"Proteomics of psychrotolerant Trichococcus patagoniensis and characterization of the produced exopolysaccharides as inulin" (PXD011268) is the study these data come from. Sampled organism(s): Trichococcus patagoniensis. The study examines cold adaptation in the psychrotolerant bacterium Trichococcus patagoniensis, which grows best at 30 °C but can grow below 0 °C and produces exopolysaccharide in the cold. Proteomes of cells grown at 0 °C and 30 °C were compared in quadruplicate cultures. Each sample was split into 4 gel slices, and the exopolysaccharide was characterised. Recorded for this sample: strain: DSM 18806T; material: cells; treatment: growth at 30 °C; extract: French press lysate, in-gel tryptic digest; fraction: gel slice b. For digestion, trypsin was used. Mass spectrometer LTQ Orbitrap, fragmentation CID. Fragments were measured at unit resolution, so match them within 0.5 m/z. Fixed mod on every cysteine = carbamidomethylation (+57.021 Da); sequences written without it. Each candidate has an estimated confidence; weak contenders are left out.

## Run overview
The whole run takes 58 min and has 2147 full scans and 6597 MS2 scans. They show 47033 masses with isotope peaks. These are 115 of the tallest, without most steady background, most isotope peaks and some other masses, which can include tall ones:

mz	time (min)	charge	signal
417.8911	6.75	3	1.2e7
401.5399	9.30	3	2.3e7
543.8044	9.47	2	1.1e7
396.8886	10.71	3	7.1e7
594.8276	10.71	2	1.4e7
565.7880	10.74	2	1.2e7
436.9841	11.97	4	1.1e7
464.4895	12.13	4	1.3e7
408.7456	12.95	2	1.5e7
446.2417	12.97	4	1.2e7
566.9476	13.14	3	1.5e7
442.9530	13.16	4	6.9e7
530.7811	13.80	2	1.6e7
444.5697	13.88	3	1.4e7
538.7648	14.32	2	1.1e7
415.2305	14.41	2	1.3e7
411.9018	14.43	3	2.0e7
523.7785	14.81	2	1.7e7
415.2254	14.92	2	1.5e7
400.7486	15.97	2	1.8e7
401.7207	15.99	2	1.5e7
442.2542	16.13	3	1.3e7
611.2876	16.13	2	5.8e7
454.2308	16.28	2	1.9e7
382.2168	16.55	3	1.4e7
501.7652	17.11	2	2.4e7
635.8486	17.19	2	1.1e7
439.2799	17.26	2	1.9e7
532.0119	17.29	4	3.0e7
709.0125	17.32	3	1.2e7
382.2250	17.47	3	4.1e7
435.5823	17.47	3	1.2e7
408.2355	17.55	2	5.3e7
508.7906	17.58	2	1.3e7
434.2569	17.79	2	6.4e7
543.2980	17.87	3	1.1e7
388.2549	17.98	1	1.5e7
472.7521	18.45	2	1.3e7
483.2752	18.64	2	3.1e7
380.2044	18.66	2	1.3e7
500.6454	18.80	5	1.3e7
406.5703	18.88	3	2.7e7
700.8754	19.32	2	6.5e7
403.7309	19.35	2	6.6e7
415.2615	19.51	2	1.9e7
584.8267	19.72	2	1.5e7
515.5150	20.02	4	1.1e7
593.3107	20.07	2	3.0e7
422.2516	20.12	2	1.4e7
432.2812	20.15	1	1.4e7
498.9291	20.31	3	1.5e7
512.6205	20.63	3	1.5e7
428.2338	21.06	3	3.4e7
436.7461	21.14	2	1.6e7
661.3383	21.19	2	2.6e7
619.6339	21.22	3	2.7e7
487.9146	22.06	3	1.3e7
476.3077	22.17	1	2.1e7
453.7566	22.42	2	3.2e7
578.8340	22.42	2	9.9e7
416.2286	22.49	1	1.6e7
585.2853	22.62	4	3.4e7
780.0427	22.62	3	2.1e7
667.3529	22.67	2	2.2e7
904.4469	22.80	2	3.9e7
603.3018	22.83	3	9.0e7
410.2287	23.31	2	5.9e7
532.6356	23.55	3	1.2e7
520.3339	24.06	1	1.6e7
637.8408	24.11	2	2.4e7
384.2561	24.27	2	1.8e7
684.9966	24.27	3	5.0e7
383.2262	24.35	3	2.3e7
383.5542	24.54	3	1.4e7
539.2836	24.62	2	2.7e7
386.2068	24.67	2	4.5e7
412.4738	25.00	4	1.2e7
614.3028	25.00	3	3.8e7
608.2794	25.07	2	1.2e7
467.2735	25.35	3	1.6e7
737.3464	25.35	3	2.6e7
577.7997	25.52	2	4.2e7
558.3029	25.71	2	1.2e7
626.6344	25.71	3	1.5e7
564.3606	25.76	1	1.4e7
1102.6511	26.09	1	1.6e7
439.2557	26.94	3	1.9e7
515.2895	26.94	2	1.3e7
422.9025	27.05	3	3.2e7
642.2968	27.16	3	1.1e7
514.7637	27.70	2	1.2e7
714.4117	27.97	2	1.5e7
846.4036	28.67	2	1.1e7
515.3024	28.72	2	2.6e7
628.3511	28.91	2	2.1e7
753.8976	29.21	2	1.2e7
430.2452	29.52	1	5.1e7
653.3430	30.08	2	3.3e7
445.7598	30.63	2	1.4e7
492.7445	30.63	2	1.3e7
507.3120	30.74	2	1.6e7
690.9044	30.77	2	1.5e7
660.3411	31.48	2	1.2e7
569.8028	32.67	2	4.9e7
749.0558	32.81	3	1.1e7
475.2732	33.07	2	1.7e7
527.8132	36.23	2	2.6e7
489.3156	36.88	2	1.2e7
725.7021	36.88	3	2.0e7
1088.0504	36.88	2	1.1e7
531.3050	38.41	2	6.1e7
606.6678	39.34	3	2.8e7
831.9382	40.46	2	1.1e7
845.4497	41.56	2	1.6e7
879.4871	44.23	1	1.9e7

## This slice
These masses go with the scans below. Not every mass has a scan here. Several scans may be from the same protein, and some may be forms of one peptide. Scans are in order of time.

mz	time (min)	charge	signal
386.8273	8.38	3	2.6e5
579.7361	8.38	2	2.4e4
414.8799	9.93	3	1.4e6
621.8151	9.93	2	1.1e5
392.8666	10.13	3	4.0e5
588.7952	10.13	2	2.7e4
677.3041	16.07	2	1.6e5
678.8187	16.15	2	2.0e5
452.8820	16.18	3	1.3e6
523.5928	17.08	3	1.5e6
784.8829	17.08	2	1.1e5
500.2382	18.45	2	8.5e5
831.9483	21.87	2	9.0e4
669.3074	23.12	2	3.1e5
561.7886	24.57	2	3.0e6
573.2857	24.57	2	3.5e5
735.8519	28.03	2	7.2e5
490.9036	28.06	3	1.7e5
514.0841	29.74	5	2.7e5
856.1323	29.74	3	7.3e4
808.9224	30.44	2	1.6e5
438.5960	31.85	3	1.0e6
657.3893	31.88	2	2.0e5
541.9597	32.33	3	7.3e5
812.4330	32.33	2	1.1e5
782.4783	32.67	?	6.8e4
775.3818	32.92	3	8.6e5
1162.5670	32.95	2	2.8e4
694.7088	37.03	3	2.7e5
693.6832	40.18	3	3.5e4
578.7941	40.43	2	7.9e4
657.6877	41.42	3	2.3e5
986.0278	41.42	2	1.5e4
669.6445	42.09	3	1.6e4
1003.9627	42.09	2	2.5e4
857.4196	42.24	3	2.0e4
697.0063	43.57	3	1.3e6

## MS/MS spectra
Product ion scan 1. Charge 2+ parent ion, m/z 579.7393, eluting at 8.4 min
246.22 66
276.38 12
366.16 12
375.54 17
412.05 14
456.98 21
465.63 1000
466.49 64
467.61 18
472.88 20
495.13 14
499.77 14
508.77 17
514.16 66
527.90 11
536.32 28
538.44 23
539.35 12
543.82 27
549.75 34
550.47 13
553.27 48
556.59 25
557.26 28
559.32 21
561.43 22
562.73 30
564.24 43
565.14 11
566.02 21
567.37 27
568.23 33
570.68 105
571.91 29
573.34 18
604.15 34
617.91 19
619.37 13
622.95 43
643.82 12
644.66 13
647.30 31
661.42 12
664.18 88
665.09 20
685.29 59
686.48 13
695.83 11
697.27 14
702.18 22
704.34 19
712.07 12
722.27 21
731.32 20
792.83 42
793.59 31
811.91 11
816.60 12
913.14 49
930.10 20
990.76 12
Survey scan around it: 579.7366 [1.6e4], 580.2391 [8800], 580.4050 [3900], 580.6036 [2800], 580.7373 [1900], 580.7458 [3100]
Best candidate: MPHECEEAR
Confidence in the match: near certain
Source protein: Glycosyltransferase involved in cell wall biosynthesis (C8U37_10241, A0A2T5IQ42)
Matched peaks: 246.22 [y2], 664.18 [y5], 465.63 [y7++], 514.16 [y8++], 647.30 [y5-NH3], 570.68 [p-H2O++], 665.09 [y5 13C]

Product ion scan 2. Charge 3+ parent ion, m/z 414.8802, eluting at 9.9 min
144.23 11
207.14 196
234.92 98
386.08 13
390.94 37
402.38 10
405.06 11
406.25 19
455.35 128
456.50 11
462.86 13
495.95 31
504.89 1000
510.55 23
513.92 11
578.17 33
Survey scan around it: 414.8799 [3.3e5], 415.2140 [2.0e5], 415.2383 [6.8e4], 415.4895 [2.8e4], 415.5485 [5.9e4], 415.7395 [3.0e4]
Best candidate: SFVENRPHEK
Confidence in the match: near certain
Source protein: Glucose-1-phosphate adenylyltransferase (C8U37_105120, A0A2T5IN24)
Matched peaks: 390.94 [y6++], 455.35 [y7++], 504.89 [y8++], 578.17 [y9++], 234.92 [b2], 207.14 [y3++ or a2]

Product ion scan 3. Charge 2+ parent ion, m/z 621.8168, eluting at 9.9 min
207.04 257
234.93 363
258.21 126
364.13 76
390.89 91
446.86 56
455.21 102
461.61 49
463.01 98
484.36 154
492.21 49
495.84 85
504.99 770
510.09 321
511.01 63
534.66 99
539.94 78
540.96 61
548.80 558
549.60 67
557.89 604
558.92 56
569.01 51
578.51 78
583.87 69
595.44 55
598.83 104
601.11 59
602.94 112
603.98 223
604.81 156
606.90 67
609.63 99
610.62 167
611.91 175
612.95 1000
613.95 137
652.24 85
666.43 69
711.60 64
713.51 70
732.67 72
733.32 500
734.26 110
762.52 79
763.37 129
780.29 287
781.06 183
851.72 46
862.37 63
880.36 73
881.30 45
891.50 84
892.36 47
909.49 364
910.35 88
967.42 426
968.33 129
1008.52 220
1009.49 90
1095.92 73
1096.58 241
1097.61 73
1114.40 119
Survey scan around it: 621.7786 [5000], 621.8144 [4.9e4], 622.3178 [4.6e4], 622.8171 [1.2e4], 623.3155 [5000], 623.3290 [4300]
Same neutral mass as scan 2, in a different charge state and at about the same time. The peaks in common include scan 2's b2, y6++, y7++, y8++ and y9++.
Best candidate: SFVENRPHEK
Confidence in the match: near certain
Source protein: Glucose-1-phosphate adenylyltransferase (C8U37_105120, A0A2T5IN24)
Matched peaks: 510.09 [y4], 666.43 [y5], 780.29 [y6], 390.89 [y6++], 909.49 [y7], 455.21 [y7++], 1008.52 [y8], 504.99 [y8++], 578.51 [y9++], 234.93 [b2], 463.01 [b4], 733.32 [b6], 967.42 [b8], 484.36 [b8++], 1096.58 [b9], 548.80 [b9++], 258.21 [y2-H2O], 492.21 [y4-H2O], 763.37 [y6-NH3], 891.50 [y7-H2O], 495.84 [y8-H2O++], 207.04 [a2], 612.95 [p-H2O++], 511.01 [y4 13C], 734.26 [b6 13C], 910.35 [y7 13C], 968.33 [b8 13C], 1009.49 [y8 13C], 1097.61 [b9 13C]

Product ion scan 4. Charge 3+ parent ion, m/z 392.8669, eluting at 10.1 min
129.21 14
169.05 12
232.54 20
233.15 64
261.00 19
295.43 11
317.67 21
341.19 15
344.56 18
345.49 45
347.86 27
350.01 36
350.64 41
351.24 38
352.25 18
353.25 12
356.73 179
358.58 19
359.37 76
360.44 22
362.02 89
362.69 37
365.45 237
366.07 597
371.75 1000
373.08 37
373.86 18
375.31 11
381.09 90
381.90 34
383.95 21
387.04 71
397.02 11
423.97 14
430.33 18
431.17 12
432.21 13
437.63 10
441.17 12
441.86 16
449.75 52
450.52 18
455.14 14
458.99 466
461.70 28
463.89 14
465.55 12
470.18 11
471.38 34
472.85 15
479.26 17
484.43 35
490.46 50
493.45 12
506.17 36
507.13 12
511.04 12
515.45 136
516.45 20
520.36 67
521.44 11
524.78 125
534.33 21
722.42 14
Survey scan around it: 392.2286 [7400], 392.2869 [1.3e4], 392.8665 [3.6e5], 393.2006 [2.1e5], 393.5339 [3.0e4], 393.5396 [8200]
Best candidate: M(ox)LGHNEKFGK
Confidence in the match: near certain
Source protein: DNA-directed RNA polymerase subunit beta (rpoB, A0A2T5IJE2)
Matched peaks: 351.24 [y3], 362.02 [y6++], 458.99 [y8++], 515.45 [y9++], 233.15 [a2], 387.04 [p-H2O+++]

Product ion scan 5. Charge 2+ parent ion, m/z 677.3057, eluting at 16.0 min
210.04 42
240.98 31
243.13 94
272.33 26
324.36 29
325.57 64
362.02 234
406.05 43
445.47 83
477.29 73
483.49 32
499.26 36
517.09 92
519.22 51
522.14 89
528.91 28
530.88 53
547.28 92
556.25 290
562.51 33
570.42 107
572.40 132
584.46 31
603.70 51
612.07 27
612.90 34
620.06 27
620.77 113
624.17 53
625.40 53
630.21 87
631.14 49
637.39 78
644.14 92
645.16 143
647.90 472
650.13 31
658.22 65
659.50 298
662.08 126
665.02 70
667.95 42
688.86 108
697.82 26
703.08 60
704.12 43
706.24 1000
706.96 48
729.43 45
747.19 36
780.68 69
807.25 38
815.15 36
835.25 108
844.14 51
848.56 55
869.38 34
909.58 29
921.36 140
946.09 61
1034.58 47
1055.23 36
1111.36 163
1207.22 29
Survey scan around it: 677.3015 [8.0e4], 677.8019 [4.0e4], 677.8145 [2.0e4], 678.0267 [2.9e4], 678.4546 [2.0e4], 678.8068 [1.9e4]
Best candidate: IEM(ox)EEPSNNFK
Confidence in the match: near certain
Source protein: UDP-galactopyranose mutase (C8U37_10244, A0A2T5IQ39)
Matched peaks: 522.14 [y4], 706.24 [y6], 835.25 [y7], 1111.36 [y9], 556.25 [y9++], 620.77 [y10++], 243.13 [b2], 519.22 [b4], 547.28 [y9-H2O++], 630.21 [b5-H2O], 362.02 [a3]

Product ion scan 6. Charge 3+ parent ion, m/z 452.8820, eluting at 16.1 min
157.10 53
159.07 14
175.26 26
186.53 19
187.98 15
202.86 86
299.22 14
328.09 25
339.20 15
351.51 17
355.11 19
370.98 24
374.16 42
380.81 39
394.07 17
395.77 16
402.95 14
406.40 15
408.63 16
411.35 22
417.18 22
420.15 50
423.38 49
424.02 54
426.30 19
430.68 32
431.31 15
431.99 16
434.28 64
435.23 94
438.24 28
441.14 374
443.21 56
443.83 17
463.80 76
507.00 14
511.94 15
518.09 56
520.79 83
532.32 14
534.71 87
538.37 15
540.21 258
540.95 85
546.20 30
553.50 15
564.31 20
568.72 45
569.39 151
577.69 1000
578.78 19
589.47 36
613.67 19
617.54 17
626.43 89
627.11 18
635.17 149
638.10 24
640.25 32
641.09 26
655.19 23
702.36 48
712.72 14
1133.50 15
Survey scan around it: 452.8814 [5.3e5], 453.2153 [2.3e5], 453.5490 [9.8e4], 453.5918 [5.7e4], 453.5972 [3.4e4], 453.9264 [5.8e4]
Best candidate: SDNNSHIAWQGK
Confidence in the match: near certain
Source protein: Glycosyltransferase involved in cell wall biosynthesis (C8U37_10241, A0A2T5IQ42)
Matched peaks: 702.36 [y6], 463.80 [y8++], 520.79 [y9++], 577.69 [y10++], 635.17 [y11++], 424.02 [y11+++], 202.86 [b2], 655.19 [b6], 328.09 [b6++], 626.43 [y11-H2O++], 638.10 [b6-NH3]

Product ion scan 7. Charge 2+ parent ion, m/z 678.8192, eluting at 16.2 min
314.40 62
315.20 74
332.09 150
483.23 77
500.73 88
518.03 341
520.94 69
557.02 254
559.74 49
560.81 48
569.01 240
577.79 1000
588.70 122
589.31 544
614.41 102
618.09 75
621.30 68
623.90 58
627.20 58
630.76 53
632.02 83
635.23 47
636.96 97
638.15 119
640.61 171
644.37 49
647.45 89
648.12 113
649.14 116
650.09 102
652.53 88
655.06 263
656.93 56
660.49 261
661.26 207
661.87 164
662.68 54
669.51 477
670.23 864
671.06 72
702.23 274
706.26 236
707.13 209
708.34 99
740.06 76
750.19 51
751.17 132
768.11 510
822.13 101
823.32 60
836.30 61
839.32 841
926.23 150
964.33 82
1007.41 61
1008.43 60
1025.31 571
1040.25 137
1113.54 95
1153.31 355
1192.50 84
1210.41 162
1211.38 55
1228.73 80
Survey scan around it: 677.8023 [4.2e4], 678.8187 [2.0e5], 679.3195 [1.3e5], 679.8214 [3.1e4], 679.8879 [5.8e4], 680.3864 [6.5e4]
The same neutral mass as scan 6, in a different charge state and at about the same time. The peaks in common include that scan's b6, y6, y10++ and y11++.
Best candidate: SDNNSHIAWQGK
Confidence in the match: near certain
Source protein: Glycosyltransferase involved in cell wall biosynthesis (C8U37_10241, A0A2T5IQ42)
Matched peaks: 332.09 [y3], 589.31 [y5], 702.23 [y6], 839.32 [y7], 926.23 [y8], 1040.25 [y9], 577.79 [y10++], 635.23 [y11++], 655.06 [b6], 768.11 [b7], 1025.31 [b9], 1153.31 [b10], 1210.41 [b11], 638.15 [b6-NH3], 750.19 [b7-H2O], 751.17 [b7-NH3], 1007.41 [b9-H2O], 518.03 [b5 or y4], 669.51 [p-H2O++], 1211.38 [b11 13C]

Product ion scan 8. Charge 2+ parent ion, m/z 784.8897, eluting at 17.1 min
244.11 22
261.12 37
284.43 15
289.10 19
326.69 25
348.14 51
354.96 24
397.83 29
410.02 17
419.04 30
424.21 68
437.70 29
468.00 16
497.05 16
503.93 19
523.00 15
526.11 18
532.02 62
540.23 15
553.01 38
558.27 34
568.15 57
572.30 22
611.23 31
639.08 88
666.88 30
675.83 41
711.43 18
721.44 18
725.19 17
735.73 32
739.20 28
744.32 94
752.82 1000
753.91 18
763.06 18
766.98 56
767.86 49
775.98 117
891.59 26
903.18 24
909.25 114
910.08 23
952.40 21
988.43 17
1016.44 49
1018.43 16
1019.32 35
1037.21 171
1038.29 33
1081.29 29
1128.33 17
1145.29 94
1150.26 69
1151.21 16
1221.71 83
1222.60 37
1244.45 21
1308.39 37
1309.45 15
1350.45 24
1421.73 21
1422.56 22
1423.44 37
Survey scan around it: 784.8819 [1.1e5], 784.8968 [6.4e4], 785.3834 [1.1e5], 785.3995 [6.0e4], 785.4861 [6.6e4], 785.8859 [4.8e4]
Best candidate: M(ox)AEAIKENIEYNK
Confidence in the match: near certain
Source protein: UDP-galactopyranose mutase (C8U37_10244, A0A2T5IQ39)
Matched peaks: 261.12 [y2], 424.21 [y3], 553.01 [y4], 909.25 [y7], 1037.21 [y8], 1221.71 [y10], 611.23 [y10++], 1350.45 [y11], 675.83 [y11++], 1421.73 [y12], 419.04 [b4], 532.02 [b5], 903.18 [b8], 1016.44 [b9], 1145.29 [b10], 1308.39 [b11], 1422.56 [b12], 1019.32 [y8-H2O], 775.98 [p-H2O++], 910.08 [y7 13C], 1038.29 [y8 13C], 1222.60 [y10 13C], 1309.45 [b11 13C]

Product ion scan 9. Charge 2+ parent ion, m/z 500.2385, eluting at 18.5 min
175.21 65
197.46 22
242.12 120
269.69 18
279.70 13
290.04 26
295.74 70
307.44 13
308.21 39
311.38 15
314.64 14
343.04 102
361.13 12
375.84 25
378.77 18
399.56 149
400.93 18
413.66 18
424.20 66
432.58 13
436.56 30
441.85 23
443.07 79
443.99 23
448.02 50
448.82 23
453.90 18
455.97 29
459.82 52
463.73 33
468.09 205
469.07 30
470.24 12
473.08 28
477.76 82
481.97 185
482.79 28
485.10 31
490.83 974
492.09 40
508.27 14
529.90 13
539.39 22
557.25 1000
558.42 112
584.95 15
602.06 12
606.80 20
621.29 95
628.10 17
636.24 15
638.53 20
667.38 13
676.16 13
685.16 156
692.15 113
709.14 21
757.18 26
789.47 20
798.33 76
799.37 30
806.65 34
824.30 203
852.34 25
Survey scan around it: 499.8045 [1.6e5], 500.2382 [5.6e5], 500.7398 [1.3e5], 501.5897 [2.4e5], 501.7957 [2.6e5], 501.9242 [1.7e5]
Best candidate: M(ox)CALM(ox)TLK
Confidence in the match: near certain
Source protein: Glycosyltransferase involved in cell wall biosynthesis (C8U37_10241, A0A2T5IQ42)
Matched peaks: 621.29 [y5], 692.15 [y6], 852.34 [y7], 492.09 [b4], 242.12 [y2-H2O], 343.04 [y3-H2O], 290.04 [b2-H2O], 490.83 [p-H2O++]

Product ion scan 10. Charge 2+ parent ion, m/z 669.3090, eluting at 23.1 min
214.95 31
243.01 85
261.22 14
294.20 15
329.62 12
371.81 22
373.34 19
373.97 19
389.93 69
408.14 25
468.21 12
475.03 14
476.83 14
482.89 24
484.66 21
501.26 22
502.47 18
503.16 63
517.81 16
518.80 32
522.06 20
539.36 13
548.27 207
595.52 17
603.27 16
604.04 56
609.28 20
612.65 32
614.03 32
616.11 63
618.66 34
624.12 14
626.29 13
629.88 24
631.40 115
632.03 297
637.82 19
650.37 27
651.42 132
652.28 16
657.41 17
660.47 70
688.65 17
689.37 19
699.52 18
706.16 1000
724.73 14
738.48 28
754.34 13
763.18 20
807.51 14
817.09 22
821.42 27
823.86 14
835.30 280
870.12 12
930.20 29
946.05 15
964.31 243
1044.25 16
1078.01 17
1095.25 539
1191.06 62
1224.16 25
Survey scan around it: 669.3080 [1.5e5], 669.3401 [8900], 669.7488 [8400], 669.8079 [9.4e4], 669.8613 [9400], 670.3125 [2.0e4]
Against scan 5, this peptide measures about 15.99 Da lighter. Recurring here: scan 5's b2, y4, y6 and y7. Shifted by that mass, divided by the ion's charge: scan 5's b4 to 503.16, y9 to 1095.25, y9++ to 548.27, y10++ to 612.65.
Best candidate: IEMEEPSNNFK
Confidence in the match: near certain
Source protein: UDP-galactopyranose mutase (C8U37_10244, A0A2T5IQ39)
Matched peaks: 408.14 [y3], 522.06 [y4], 706.16 [y6], 835.30 [y7], 964.31 [y8], 1095.25 [y9], 548.27 [y9++], 612.65 [y10++], 243.01 [b2], 503.16 [b4], 632.03 [b5], 930.20 [b8], 389.93 [y3-H2O], 817.09 [y7-H2O], 614.03 [b5-H2O], 214.95 [a2]

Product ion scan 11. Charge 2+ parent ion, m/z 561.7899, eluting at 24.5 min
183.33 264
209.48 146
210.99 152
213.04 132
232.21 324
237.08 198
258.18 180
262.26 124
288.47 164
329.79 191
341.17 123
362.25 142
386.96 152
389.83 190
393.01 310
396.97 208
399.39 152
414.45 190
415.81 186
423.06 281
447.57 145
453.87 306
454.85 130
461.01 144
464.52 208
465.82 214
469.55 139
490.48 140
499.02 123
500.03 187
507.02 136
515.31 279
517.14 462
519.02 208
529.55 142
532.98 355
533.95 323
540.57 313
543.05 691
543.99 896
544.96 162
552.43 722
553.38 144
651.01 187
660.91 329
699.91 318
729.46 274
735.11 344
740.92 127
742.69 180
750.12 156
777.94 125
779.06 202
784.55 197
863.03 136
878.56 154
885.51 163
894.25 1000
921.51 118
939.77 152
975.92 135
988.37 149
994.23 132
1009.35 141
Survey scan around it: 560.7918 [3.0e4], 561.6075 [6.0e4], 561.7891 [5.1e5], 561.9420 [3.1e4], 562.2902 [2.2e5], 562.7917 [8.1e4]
Best candidate: LDDQVEYLK
Confidence in the match: very likely
Source protein: UDP-galactopyranose mutase (C8U37_10244, A0A2T5IQ39)
Matched peaks: 423.06 [y3], 651.01 [y5], 779.06 [y6], 894.25 [y7], 447.57 [y7++], 1009.35 [y8], 699.91 [b6], 863.03 [b7], 210.99 [b2-H2O], 552.43 [p-H2O++]

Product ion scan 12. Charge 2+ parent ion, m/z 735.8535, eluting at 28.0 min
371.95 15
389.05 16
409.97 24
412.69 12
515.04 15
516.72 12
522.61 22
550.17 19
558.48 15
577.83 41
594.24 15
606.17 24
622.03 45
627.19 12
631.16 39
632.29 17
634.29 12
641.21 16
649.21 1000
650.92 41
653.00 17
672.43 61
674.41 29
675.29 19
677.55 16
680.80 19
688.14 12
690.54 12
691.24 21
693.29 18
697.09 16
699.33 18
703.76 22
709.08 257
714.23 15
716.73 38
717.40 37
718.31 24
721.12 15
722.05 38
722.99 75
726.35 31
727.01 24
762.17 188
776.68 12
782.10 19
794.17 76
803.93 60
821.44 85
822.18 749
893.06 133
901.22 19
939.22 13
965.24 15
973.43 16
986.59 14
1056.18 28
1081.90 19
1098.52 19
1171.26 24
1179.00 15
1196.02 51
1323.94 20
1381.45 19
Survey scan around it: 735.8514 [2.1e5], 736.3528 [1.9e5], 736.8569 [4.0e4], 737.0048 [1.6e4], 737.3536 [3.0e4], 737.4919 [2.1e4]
Best candidate: VAEDYMIPYNQK
Confidence in the match: near certain
Source protein: UDP-galactopyranose mutase (C8U37_10244, A0A2T5IQ39)
Matched peaks: 649.21 [y5], 762.17 [y6], 893.06 [y7], 1056.18 [y8], 1171.26 [y9], 709.08 [b6], 822.18 [b7], 631.16 [y5-H2O], 803.93 [b7-H2O], 794.17 [a7], 632.29 [y5-H2O 13C]

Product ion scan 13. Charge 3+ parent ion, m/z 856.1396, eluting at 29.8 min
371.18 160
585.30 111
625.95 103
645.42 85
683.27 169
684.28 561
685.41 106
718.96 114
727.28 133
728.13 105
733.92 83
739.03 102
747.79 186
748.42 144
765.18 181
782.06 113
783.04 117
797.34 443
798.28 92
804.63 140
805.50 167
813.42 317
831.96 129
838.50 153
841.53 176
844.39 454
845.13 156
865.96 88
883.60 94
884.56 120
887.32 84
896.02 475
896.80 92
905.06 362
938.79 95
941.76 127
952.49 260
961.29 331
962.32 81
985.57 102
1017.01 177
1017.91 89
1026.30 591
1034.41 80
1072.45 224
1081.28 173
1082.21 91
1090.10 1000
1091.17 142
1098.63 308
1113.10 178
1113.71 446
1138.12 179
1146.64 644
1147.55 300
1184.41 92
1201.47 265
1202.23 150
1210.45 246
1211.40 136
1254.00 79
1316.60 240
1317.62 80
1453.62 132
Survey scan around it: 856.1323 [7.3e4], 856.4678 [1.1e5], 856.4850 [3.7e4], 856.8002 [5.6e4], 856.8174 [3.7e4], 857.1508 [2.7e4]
Best candidate: RVDTIVLSTQHDENVTLEQLKK
Confidence in the match: near certain
Source protein: S-adenosylmethionine synthase (metK, A0A2T5IKM0)
Matched peaks: 645.42 [y5], 1072.45 [y9], 1201.47 [y10], 1316.60 [y11], 1453.62 [y12], 941.76 [y16++], 1098.63 [y19++], 585.30 [b5], 684.28 [b6], 797.34 [b7], 985.57 [b9], 625.95 [b11++], 683.27 [b12++], 747.79 [b13++], 905.06 [b16++], 961.29 [b17++], 1026.30 [b18++], 1090.10 [b19++], 1146.64 [b20++], 1210.45 [b21++], 896.02 [b16-H2O++], 952.49 [b17-H2O++], 1017.01 [b18-H2O++], 371.18 [b3 or y3-NH3], 685.41 [b6 13C], 798.28 [b7 13C], 1317.62 [y11 13C]

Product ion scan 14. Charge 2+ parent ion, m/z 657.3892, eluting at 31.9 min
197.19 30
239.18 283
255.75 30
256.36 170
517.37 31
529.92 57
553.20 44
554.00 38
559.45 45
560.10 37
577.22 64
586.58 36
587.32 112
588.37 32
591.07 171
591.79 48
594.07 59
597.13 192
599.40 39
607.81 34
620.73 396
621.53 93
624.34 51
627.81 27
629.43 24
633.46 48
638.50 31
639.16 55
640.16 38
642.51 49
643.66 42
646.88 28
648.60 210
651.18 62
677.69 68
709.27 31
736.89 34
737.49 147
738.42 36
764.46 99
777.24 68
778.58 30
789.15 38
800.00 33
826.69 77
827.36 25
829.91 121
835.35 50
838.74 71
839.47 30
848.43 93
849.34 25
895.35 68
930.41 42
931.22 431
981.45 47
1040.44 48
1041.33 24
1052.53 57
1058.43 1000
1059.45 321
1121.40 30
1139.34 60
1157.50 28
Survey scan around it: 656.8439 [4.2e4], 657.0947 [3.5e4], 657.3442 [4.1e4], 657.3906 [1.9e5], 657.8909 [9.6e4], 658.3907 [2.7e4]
Best candidate: VRPIASLPFASR
Confidence in the match: near certain
Source protein: Glucose-1-phosphate adenylyltransferase (C8U37_105120, A0A2T5IN24)
Matched peaks: 577.22 [y5], 777.24 [y7], 848.43 [y8], 1058.43 [y10], 256.36 [b2], 624.34 [b6], 737.49 [b7], 981.45 [b9], 1052.53 [b10], 560.10 [y5-NH3], 1040.44 [y10-H2O], 239.18 [b2-NH3], 648.60 [p-H2O++], 738.42 [b7 13C], 849.34 [y8 13C], 1041.33 [y10-H2O 13C], 1059.45 [y10 13C]

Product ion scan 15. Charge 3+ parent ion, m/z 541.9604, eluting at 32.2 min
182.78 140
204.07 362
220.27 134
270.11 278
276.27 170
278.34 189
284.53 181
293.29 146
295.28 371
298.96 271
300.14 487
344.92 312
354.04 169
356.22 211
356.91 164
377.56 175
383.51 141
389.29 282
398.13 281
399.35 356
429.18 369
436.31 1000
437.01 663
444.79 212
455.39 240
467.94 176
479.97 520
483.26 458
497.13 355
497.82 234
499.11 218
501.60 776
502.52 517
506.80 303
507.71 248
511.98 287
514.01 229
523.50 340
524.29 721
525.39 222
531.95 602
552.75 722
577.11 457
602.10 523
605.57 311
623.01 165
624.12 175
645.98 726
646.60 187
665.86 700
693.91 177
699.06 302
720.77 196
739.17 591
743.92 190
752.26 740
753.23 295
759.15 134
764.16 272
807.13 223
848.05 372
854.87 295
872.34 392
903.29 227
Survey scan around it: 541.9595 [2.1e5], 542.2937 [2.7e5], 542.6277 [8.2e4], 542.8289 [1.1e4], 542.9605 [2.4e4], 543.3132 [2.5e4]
Best candidate: TDKTEALLSYVQAGK
Confidence in the match: very likely
Source protein: S-adenosylmethionine synthase (metK, A0A2T5IKM0)
Matched peaks: 204.07 [y2], 752.26 [y7], 344.92 [b3], 759.15 [b7], 872.34 [b8], 437.01 [b8++], 479.97 [b9++], 739.17 [b14++], 753.23 [y7 13C]

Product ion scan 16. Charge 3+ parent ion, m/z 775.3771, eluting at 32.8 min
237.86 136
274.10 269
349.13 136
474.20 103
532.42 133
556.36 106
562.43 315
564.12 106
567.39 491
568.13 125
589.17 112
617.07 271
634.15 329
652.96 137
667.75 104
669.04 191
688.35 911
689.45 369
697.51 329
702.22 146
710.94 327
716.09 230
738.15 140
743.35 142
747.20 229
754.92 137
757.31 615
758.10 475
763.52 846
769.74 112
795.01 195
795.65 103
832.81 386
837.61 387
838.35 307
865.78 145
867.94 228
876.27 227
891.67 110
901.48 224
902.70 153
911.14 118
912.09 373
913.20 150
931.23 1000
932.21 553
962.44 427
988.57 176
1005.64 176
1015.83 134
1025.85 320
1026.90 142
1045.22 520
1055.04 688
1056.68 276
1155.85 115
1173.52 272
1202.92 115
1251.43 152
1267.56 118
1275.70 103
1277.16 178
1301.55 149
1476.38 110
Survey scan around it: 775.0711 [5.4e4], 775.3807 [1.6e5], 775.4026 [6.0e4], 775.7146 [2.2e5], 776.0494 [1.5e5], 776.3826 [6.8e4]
Best candidate: QSGETSFLVLEKENEAGGLCR
Confidence in the match: near certain
Source protein: UDP-galactopyranose mutase (C8U37_10244, A0A2T5IQ39)
Matched peaks: 562.43 [y5], 876.27 [y8], 1005.64 [y9], 567.39 [y10++], 688.35 [y12++], 738.15 [y13++], 867.94 [y15++], 962.44 [y17++], 1055.04 [y19++], 1173.52 [b11-H2O], 716.09 [b13-H2O++], 837.61 [b15-H2O++], 901.48 [b17-H2O++], 769.74 [p-H2O+++]

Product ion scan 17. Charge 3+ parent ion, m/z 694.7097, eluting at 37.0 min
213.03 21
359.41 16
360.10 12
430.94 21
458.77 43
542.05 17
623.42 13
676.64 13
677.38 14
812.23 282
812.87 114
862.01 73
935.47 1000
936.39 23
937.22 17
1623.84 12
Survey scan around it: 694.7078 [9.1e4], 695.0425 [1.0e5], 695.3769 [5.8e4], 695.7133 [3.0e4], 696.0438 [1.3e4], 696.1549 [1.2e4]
Best candidate: VIFVPTATNSNKYVELMR
Confidence in the match: toss-up
Source protein: Glycosyltransferase involved in cell wall biosynthesis (C8U37_10241, A0A2T5IQ42), if the peptide is right
Matched peaks: 1623.84 [y14], 812.23 [y14++], 862.01 [y15++], 935.47 [y16++], 213.03 [b2], 360.10 [b3]

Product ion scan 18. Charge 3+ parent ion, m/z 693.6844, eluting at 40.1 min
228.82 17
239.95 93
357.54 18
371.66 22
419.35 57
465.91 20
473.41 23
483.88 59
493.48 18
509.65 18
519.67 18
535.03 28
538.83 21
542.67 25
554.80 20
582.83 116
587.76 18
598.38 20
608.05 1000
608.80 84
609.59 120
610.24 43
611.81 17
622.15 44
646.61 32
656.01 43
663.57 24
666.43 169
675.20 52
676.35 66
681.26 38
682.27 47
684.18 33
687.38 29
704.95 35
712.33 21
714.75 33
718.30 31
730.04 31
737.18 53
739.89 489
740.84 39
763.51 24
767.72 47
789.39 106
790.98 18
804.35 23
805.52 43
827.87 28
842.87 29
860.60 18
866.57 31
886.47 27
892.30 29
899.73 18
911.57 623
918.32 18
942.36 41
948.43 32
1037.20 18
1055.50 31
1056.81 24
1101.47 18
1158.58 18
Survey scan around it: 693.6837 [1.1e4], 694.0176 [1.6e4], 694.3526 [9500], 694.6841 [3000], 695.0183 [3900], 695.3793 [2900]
Best candidate: EQPFVM(ox)LPNGIDLDRYR
Confidence in the match: very likely
Source protein: Glycosyltransferase involved in cell wall biosynthesis (C8U37_102146, A0A2T5IQE9)
Matched peaks: 419.35 [y6++], 666.43 [y11++], 739.89 [y12++], 789.39 [y13++], 911.57 [y15++], 608.05 [y15+++], 239.95 [b2-H2O], 609.59 [y10++ or y4]

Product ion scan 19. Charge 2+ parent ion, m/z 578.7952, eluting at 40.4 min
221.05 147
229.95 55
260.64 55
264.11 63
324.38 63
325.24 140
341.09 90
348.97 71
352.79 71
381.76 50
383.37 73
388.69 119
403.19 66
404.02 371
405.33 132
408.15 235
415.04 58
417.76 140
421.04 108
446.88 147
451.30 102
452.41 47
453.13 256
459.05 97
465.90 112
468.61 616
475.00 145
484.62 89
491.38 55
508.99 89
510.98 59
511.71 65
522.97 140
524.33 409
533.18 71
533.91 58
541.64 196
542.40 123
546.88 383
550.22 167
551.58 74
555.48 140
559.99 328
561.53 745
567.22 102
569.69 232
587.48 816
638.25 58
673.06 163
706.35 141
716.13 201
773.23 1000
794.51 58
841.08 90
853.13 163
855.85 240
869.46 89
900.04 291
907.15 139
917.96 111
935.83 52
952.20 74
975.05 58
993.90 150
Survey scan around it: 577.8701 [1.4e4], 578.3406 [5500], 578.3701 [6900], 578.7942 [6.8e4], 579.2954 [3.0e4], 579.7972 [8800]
Best candidate: YGYGELWLR
Confidence in the match: near certain
Source protein: UDP-galactopyranose mutase (C8U37_10244, A0A2T5IQ39)
Matched peaks: 587.48 [y4], 716.13 [y5], 773.23 [y6], 468.61 [y7++], 221.05 [b2], 869.46 [b7], 569.69 [p-H2O++]

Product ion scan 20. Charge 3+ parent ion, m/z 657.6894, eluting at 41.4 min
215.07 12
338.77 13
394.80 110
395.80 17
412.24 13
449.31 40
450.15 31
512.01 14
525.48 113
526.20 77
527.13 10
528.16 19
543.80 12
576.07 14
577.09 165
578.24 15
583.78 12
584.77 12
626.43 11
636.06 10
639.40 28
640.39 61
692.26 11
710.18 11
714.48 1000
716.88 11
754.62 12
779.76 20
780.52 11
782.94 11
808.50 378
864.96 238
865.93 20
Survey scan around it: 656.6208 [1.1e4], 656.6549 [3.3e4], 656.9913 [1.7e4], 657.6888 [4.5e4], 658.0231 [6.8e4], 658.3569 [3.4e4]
Best candidate: EIIGMPEDIKESIQQLK
Confidence in the match: very likely
Source protein: UDP-galactopyranose mutase (C8U37_10244, A0A2T5IQ39)
Matched peaks: 714.48 [y12++], 808.50 [y14++], 864.96 [y15++], 577.09 [y15+++], 526.20 [b5-H2O], 527.13 [b5-H2O 13C]

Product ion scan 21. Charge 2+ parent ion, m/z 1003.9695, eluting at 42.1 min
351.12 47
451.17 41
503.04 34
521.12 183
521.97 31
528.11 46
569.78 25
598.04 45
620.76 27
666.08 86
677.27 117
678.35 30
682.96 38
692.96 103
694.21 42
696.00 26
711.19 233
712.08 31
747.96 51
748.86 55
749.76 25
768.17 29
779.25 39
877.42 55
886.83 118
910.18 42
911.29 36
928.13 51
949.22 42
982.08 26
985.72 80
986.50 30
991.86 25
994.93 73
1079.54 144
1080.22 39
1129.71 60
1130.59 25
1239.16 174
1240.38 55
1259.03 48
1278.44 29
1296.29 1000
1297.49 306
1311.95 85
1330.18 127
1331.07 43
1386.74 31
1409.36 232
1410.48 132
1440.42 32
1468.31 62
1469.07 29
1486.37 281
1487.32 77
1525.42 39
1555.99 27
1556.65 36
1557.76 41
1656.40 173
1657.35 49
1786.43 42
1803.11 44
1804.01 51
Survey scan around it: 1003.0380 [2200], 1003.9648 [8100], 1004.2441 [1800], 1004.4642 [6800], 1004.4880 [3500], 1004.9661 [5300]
Best candidate: YATDFIGCSDEAGVGLFGK
Confidence in the match: near certain
Source protein: Glycosyltransferase involved in cell wall biosynthesis (C8U37_102146, A0A2T5IQE9)
Matched peaks: 351.12 [y3], 521.12 [y5], 677.27 [y7], 877.42 [y9], 1079.54 [y11], 1239.16 [y12], 1296.29 [y13], 1409.36 [y14], 1556.65 [y15], 886.83 [y17++], 598.04 [b5], 711.19 [b6], 768.17 [b7], 928.13 [b8], 1330.18 [b12], 1486.37 [b14], 1656.40 [b16], 503.04 [y5-H2O], 1278.44 [y13-H2O], 692.96 [b6-H2O], 910.18 [b8-H2O], 1468.31 [b14-H2O], 1525.42 [b15-H2O], 994.93 [p-H2O++], 521.97 [y5 13C], 678.35 [y7 13C], 712.08 [b6 13C], 1297.49 [y13 13C], 1331.07 [b12 13C], 1410.48 [y14 13C], 1487.32 [b14 13C], 1557.76 [y15 13C], 1657.35 [b16 13C]

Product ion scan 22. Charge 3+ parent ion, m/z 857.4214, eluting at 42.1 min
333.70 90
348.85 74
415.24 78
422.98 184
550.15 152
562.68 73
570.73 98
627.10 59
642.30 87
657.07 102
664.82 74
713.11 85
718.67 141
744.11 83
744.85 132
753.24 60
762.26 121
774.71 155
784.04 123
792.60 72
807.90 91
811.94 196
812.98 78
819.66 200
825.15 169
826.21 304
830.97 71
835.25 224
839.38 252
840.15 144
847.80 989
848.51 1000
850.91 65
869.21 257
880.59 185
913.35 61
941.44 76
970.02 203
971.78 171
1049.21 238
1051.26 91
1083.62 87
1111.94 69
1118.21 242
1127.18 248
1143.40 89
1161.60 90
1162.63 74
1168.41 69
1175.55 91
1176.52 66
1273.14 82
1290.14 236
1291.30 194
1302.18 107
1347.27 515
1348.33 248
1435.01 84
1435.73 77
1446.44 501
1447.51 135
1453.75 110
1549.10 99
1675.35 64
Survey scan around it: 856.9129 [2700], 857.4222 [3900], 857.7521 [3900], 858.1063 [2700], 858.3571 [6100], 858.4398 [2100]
Best candidate: no confident match

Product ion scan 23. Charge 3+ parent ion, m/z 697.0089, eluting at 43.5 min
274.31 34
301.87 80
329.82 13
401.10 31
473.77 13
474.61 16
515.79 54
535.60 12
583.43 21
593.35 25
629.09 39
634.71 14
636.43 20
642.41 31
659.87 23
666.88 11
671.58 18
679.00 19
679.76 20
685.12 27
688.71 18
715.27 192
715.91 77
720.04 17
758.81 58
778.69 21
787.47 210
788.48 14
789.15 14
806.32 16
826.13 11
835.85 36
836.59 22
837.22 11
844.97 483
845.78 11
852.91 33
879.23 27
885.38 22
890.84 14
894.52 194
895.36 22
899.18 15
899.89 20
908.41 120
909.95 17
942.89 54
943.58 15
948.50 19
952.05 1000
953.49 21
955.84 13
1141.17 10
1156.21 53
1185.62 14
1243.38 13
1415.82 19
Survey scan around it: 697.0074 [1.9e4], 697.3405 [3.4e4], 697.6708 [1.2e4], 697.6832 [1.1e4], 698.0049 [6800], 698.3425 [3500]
Best candidate: SVDVDGSPFDIGGGHFLDVR
Confidence in the match: near certain
Source protein: UDP-galactopyranose mutase (C8U37_10244, A0A2T5IQ39)
Matched peaks: 593.35 [y11++], 715.27 [y13++], 758.81 [y14++], 787.47 [y15++], 844.97 [y16++], 894.52 [y17++], 952.05 [y18++], 301.87 [b3], 401.10 [b4], 659.87 [b7], 908.41 [b18++], 835.85 [y16-H2O++], 885.38 [y17-H2O++], 942.89 [y18-H2O++]

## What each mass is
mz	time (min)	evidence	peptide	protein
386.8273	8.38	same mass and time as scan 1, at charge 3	MPHECEEAR	Glycosyltransferase involved in cell wall biosynthesis (A0A2T5IQ42)
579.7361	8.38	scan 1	MPHECEEAR	Glycosyltransferase involved in cell wall biosynthesis (A0A2T5IQ42)
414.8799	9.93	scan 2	SFVENRPHEK	Glucose-1-phosphate adenylyltransferase (A0A2T5IN24)
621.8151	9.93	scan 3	SFVENRPHEK	Glucose-1-phosphate adenylyltransferase (A0A2T5IN24)
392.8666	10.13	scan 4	M(ox)LGHNEKFGK	rpoB
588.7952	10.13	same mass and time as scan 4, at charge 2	M(ox)LGHNEKFGK	rpoB
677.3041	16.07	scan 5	IEM(ox)EEPSNNFK	UDP-galactopyranose mutase (A0A2T5IQ39)
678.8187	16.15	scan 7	SDNNSHIAWQGK	Glycosyltransferase involved in cell wall biosynthesis (A0A2T5IQ42)
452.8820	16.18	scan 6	SDNNSHIAWQGK	Glycosyltransferase involved in cell wall biosynthesis (A0A2T5IQ42)
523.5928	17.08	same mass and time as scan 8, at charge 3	M(ox)AEAIKENIEYNK	UDP-galactopyranose mutase (A0A2T5IQ39)
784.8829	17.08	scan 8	M(ox)AEAIKENIEYNK	UDP-galactopyranose mutase (A0A2T5IQ39)
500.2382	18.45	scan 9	M(ox)CALM(ox)TLK	Glycosyltransferase involved in cell wall biosynthesis (A0A2T5IQ42)
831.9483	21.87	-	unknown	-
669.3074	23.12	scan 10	IEMEEPSNNFK	UDP-galactopyranose mutase (A0A2T5IQ39)
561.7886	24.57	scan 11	LDDQVEYLK	UDP-galactopyranose mutase (A0A2T5IQ39)
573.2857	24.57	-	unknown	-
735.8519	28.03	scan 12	VAEDYMIPYNQK	UDP-galactopyranose mutase (A0A2T5IQ39)
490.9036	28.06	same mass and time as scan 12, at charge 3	VAEDYMIPYNQK	UDP-galactopyranose mutase (A0A2T5IQ39)
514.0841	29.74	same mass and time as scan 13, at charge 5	RVDTIVLSTQHDENVTLEQLKK	metK
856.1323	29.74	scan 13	RVDTIVLSTQHDENVTLEQLKK	metK
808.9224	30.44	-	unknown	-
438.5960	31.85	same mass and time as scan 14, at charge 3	VRPIASLPFASR	Glucose-1-phosphate adenylyltransferase (A0A2T5IN24)
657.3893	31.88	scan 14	VRPIASLPFASR	Glucose-1-phosphate adenylyltransferase (A0A2T5IN24)
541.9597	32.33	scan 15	TDKTEALLSYVQAGK	metK
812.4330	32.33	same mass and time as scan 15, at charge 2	TDKTEALLSYVQAGK	metK
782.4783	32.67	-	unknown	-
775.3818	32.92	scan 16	QSGETSFLVLEKENEAGGLCR	UDP-galactopyranose mutase (A0A2T5IQ39)
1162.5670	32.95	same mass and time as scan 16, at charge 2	QSGETSFLVLEKENEAGGLCR	UDP-galactopyranose mutase (A0A2T5IQ39)
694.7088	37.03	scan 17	VIFVPTATNSNKYVELMR (uncertain)	Glycosyltransferase involved in cell wall biosynthesis (A0A2T5IQ42), if the peptide is right
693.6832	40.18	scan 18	EQPFVM(ox)LPNGIDLDRYR	Glycosyltransferase involved in cell wall biosynthesis (A0A2T5IQE9)
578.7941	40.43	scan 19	YGYGELWLR	UDP-galactopyranose mutase (A0A2T5IQ39)
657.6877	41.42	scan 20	EIIGMPEDIKESIQQLK	UDP-galactopyranose mutase (A0A2T5IQ39)
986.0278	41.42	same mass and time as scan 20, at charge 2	EIIGMPEDIKESIQQLK	UDP-galactopyranose mutase (A0A2T5IQ39)
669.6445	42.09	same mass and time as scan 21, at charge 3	YATDFIGCSDEAGVGLFGK	Glycosyltransferase involved in cell wall biosynthesis (A0A2T5IQE9)
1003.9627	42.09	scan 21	YATDFIGCSDEAGVGLFGK	Glycosyltransferase involved in cell wall biosynthesis (A0A2T5IQE9)
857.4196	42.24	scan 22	unknown	-
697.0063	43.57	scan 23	SVDVDGSPFDIGGGHFLDVR	UDP-galactopyranose mutase (A0A2T5IQ39)

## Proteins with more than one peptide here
- Scans 1, 6, 7 and 9: 3 peptides of Glycosyltransferase involved in cell wall biosynthesis (C8U37_10241, A0A2T5IQ42). These scans cover residues 70-77, 91-99 and 314-325 of its 349 residues. Scan 17 may belong here too.
- Scans 2, 3 and 14: 2 peptides of Glucose-1-phosphate adenylyltransferase (C8U37_105120, A0A2T5IN24). These scans cover residues 25-36 and 160-169 of its 381 residues.
- Scans 5, 8, 10, 11, 12, 16, 19, 20 and 23: 8 peptides of UDP-galactopyranose mutase (C8U37_10244, A0A2T5IQ39). These scans cover residues 21-61, 107-115, 144-155, 205-226, 262-278 and 332-342 of its 412 residues.
- Scans 13 and 15: 2 peptides of S-adenosylmethionine synthase (metK, A0A2T5IKM0). These scans cover residues 191-212 and 384-398 of its 398 residues.
- Scans 18 and 21: 2 peptides of Glycosyltransferase involved in cell wall biosynthesis (C8U37_102146, A0A2T5IQE9). These scans cover residues 145-180 of its 368 residues.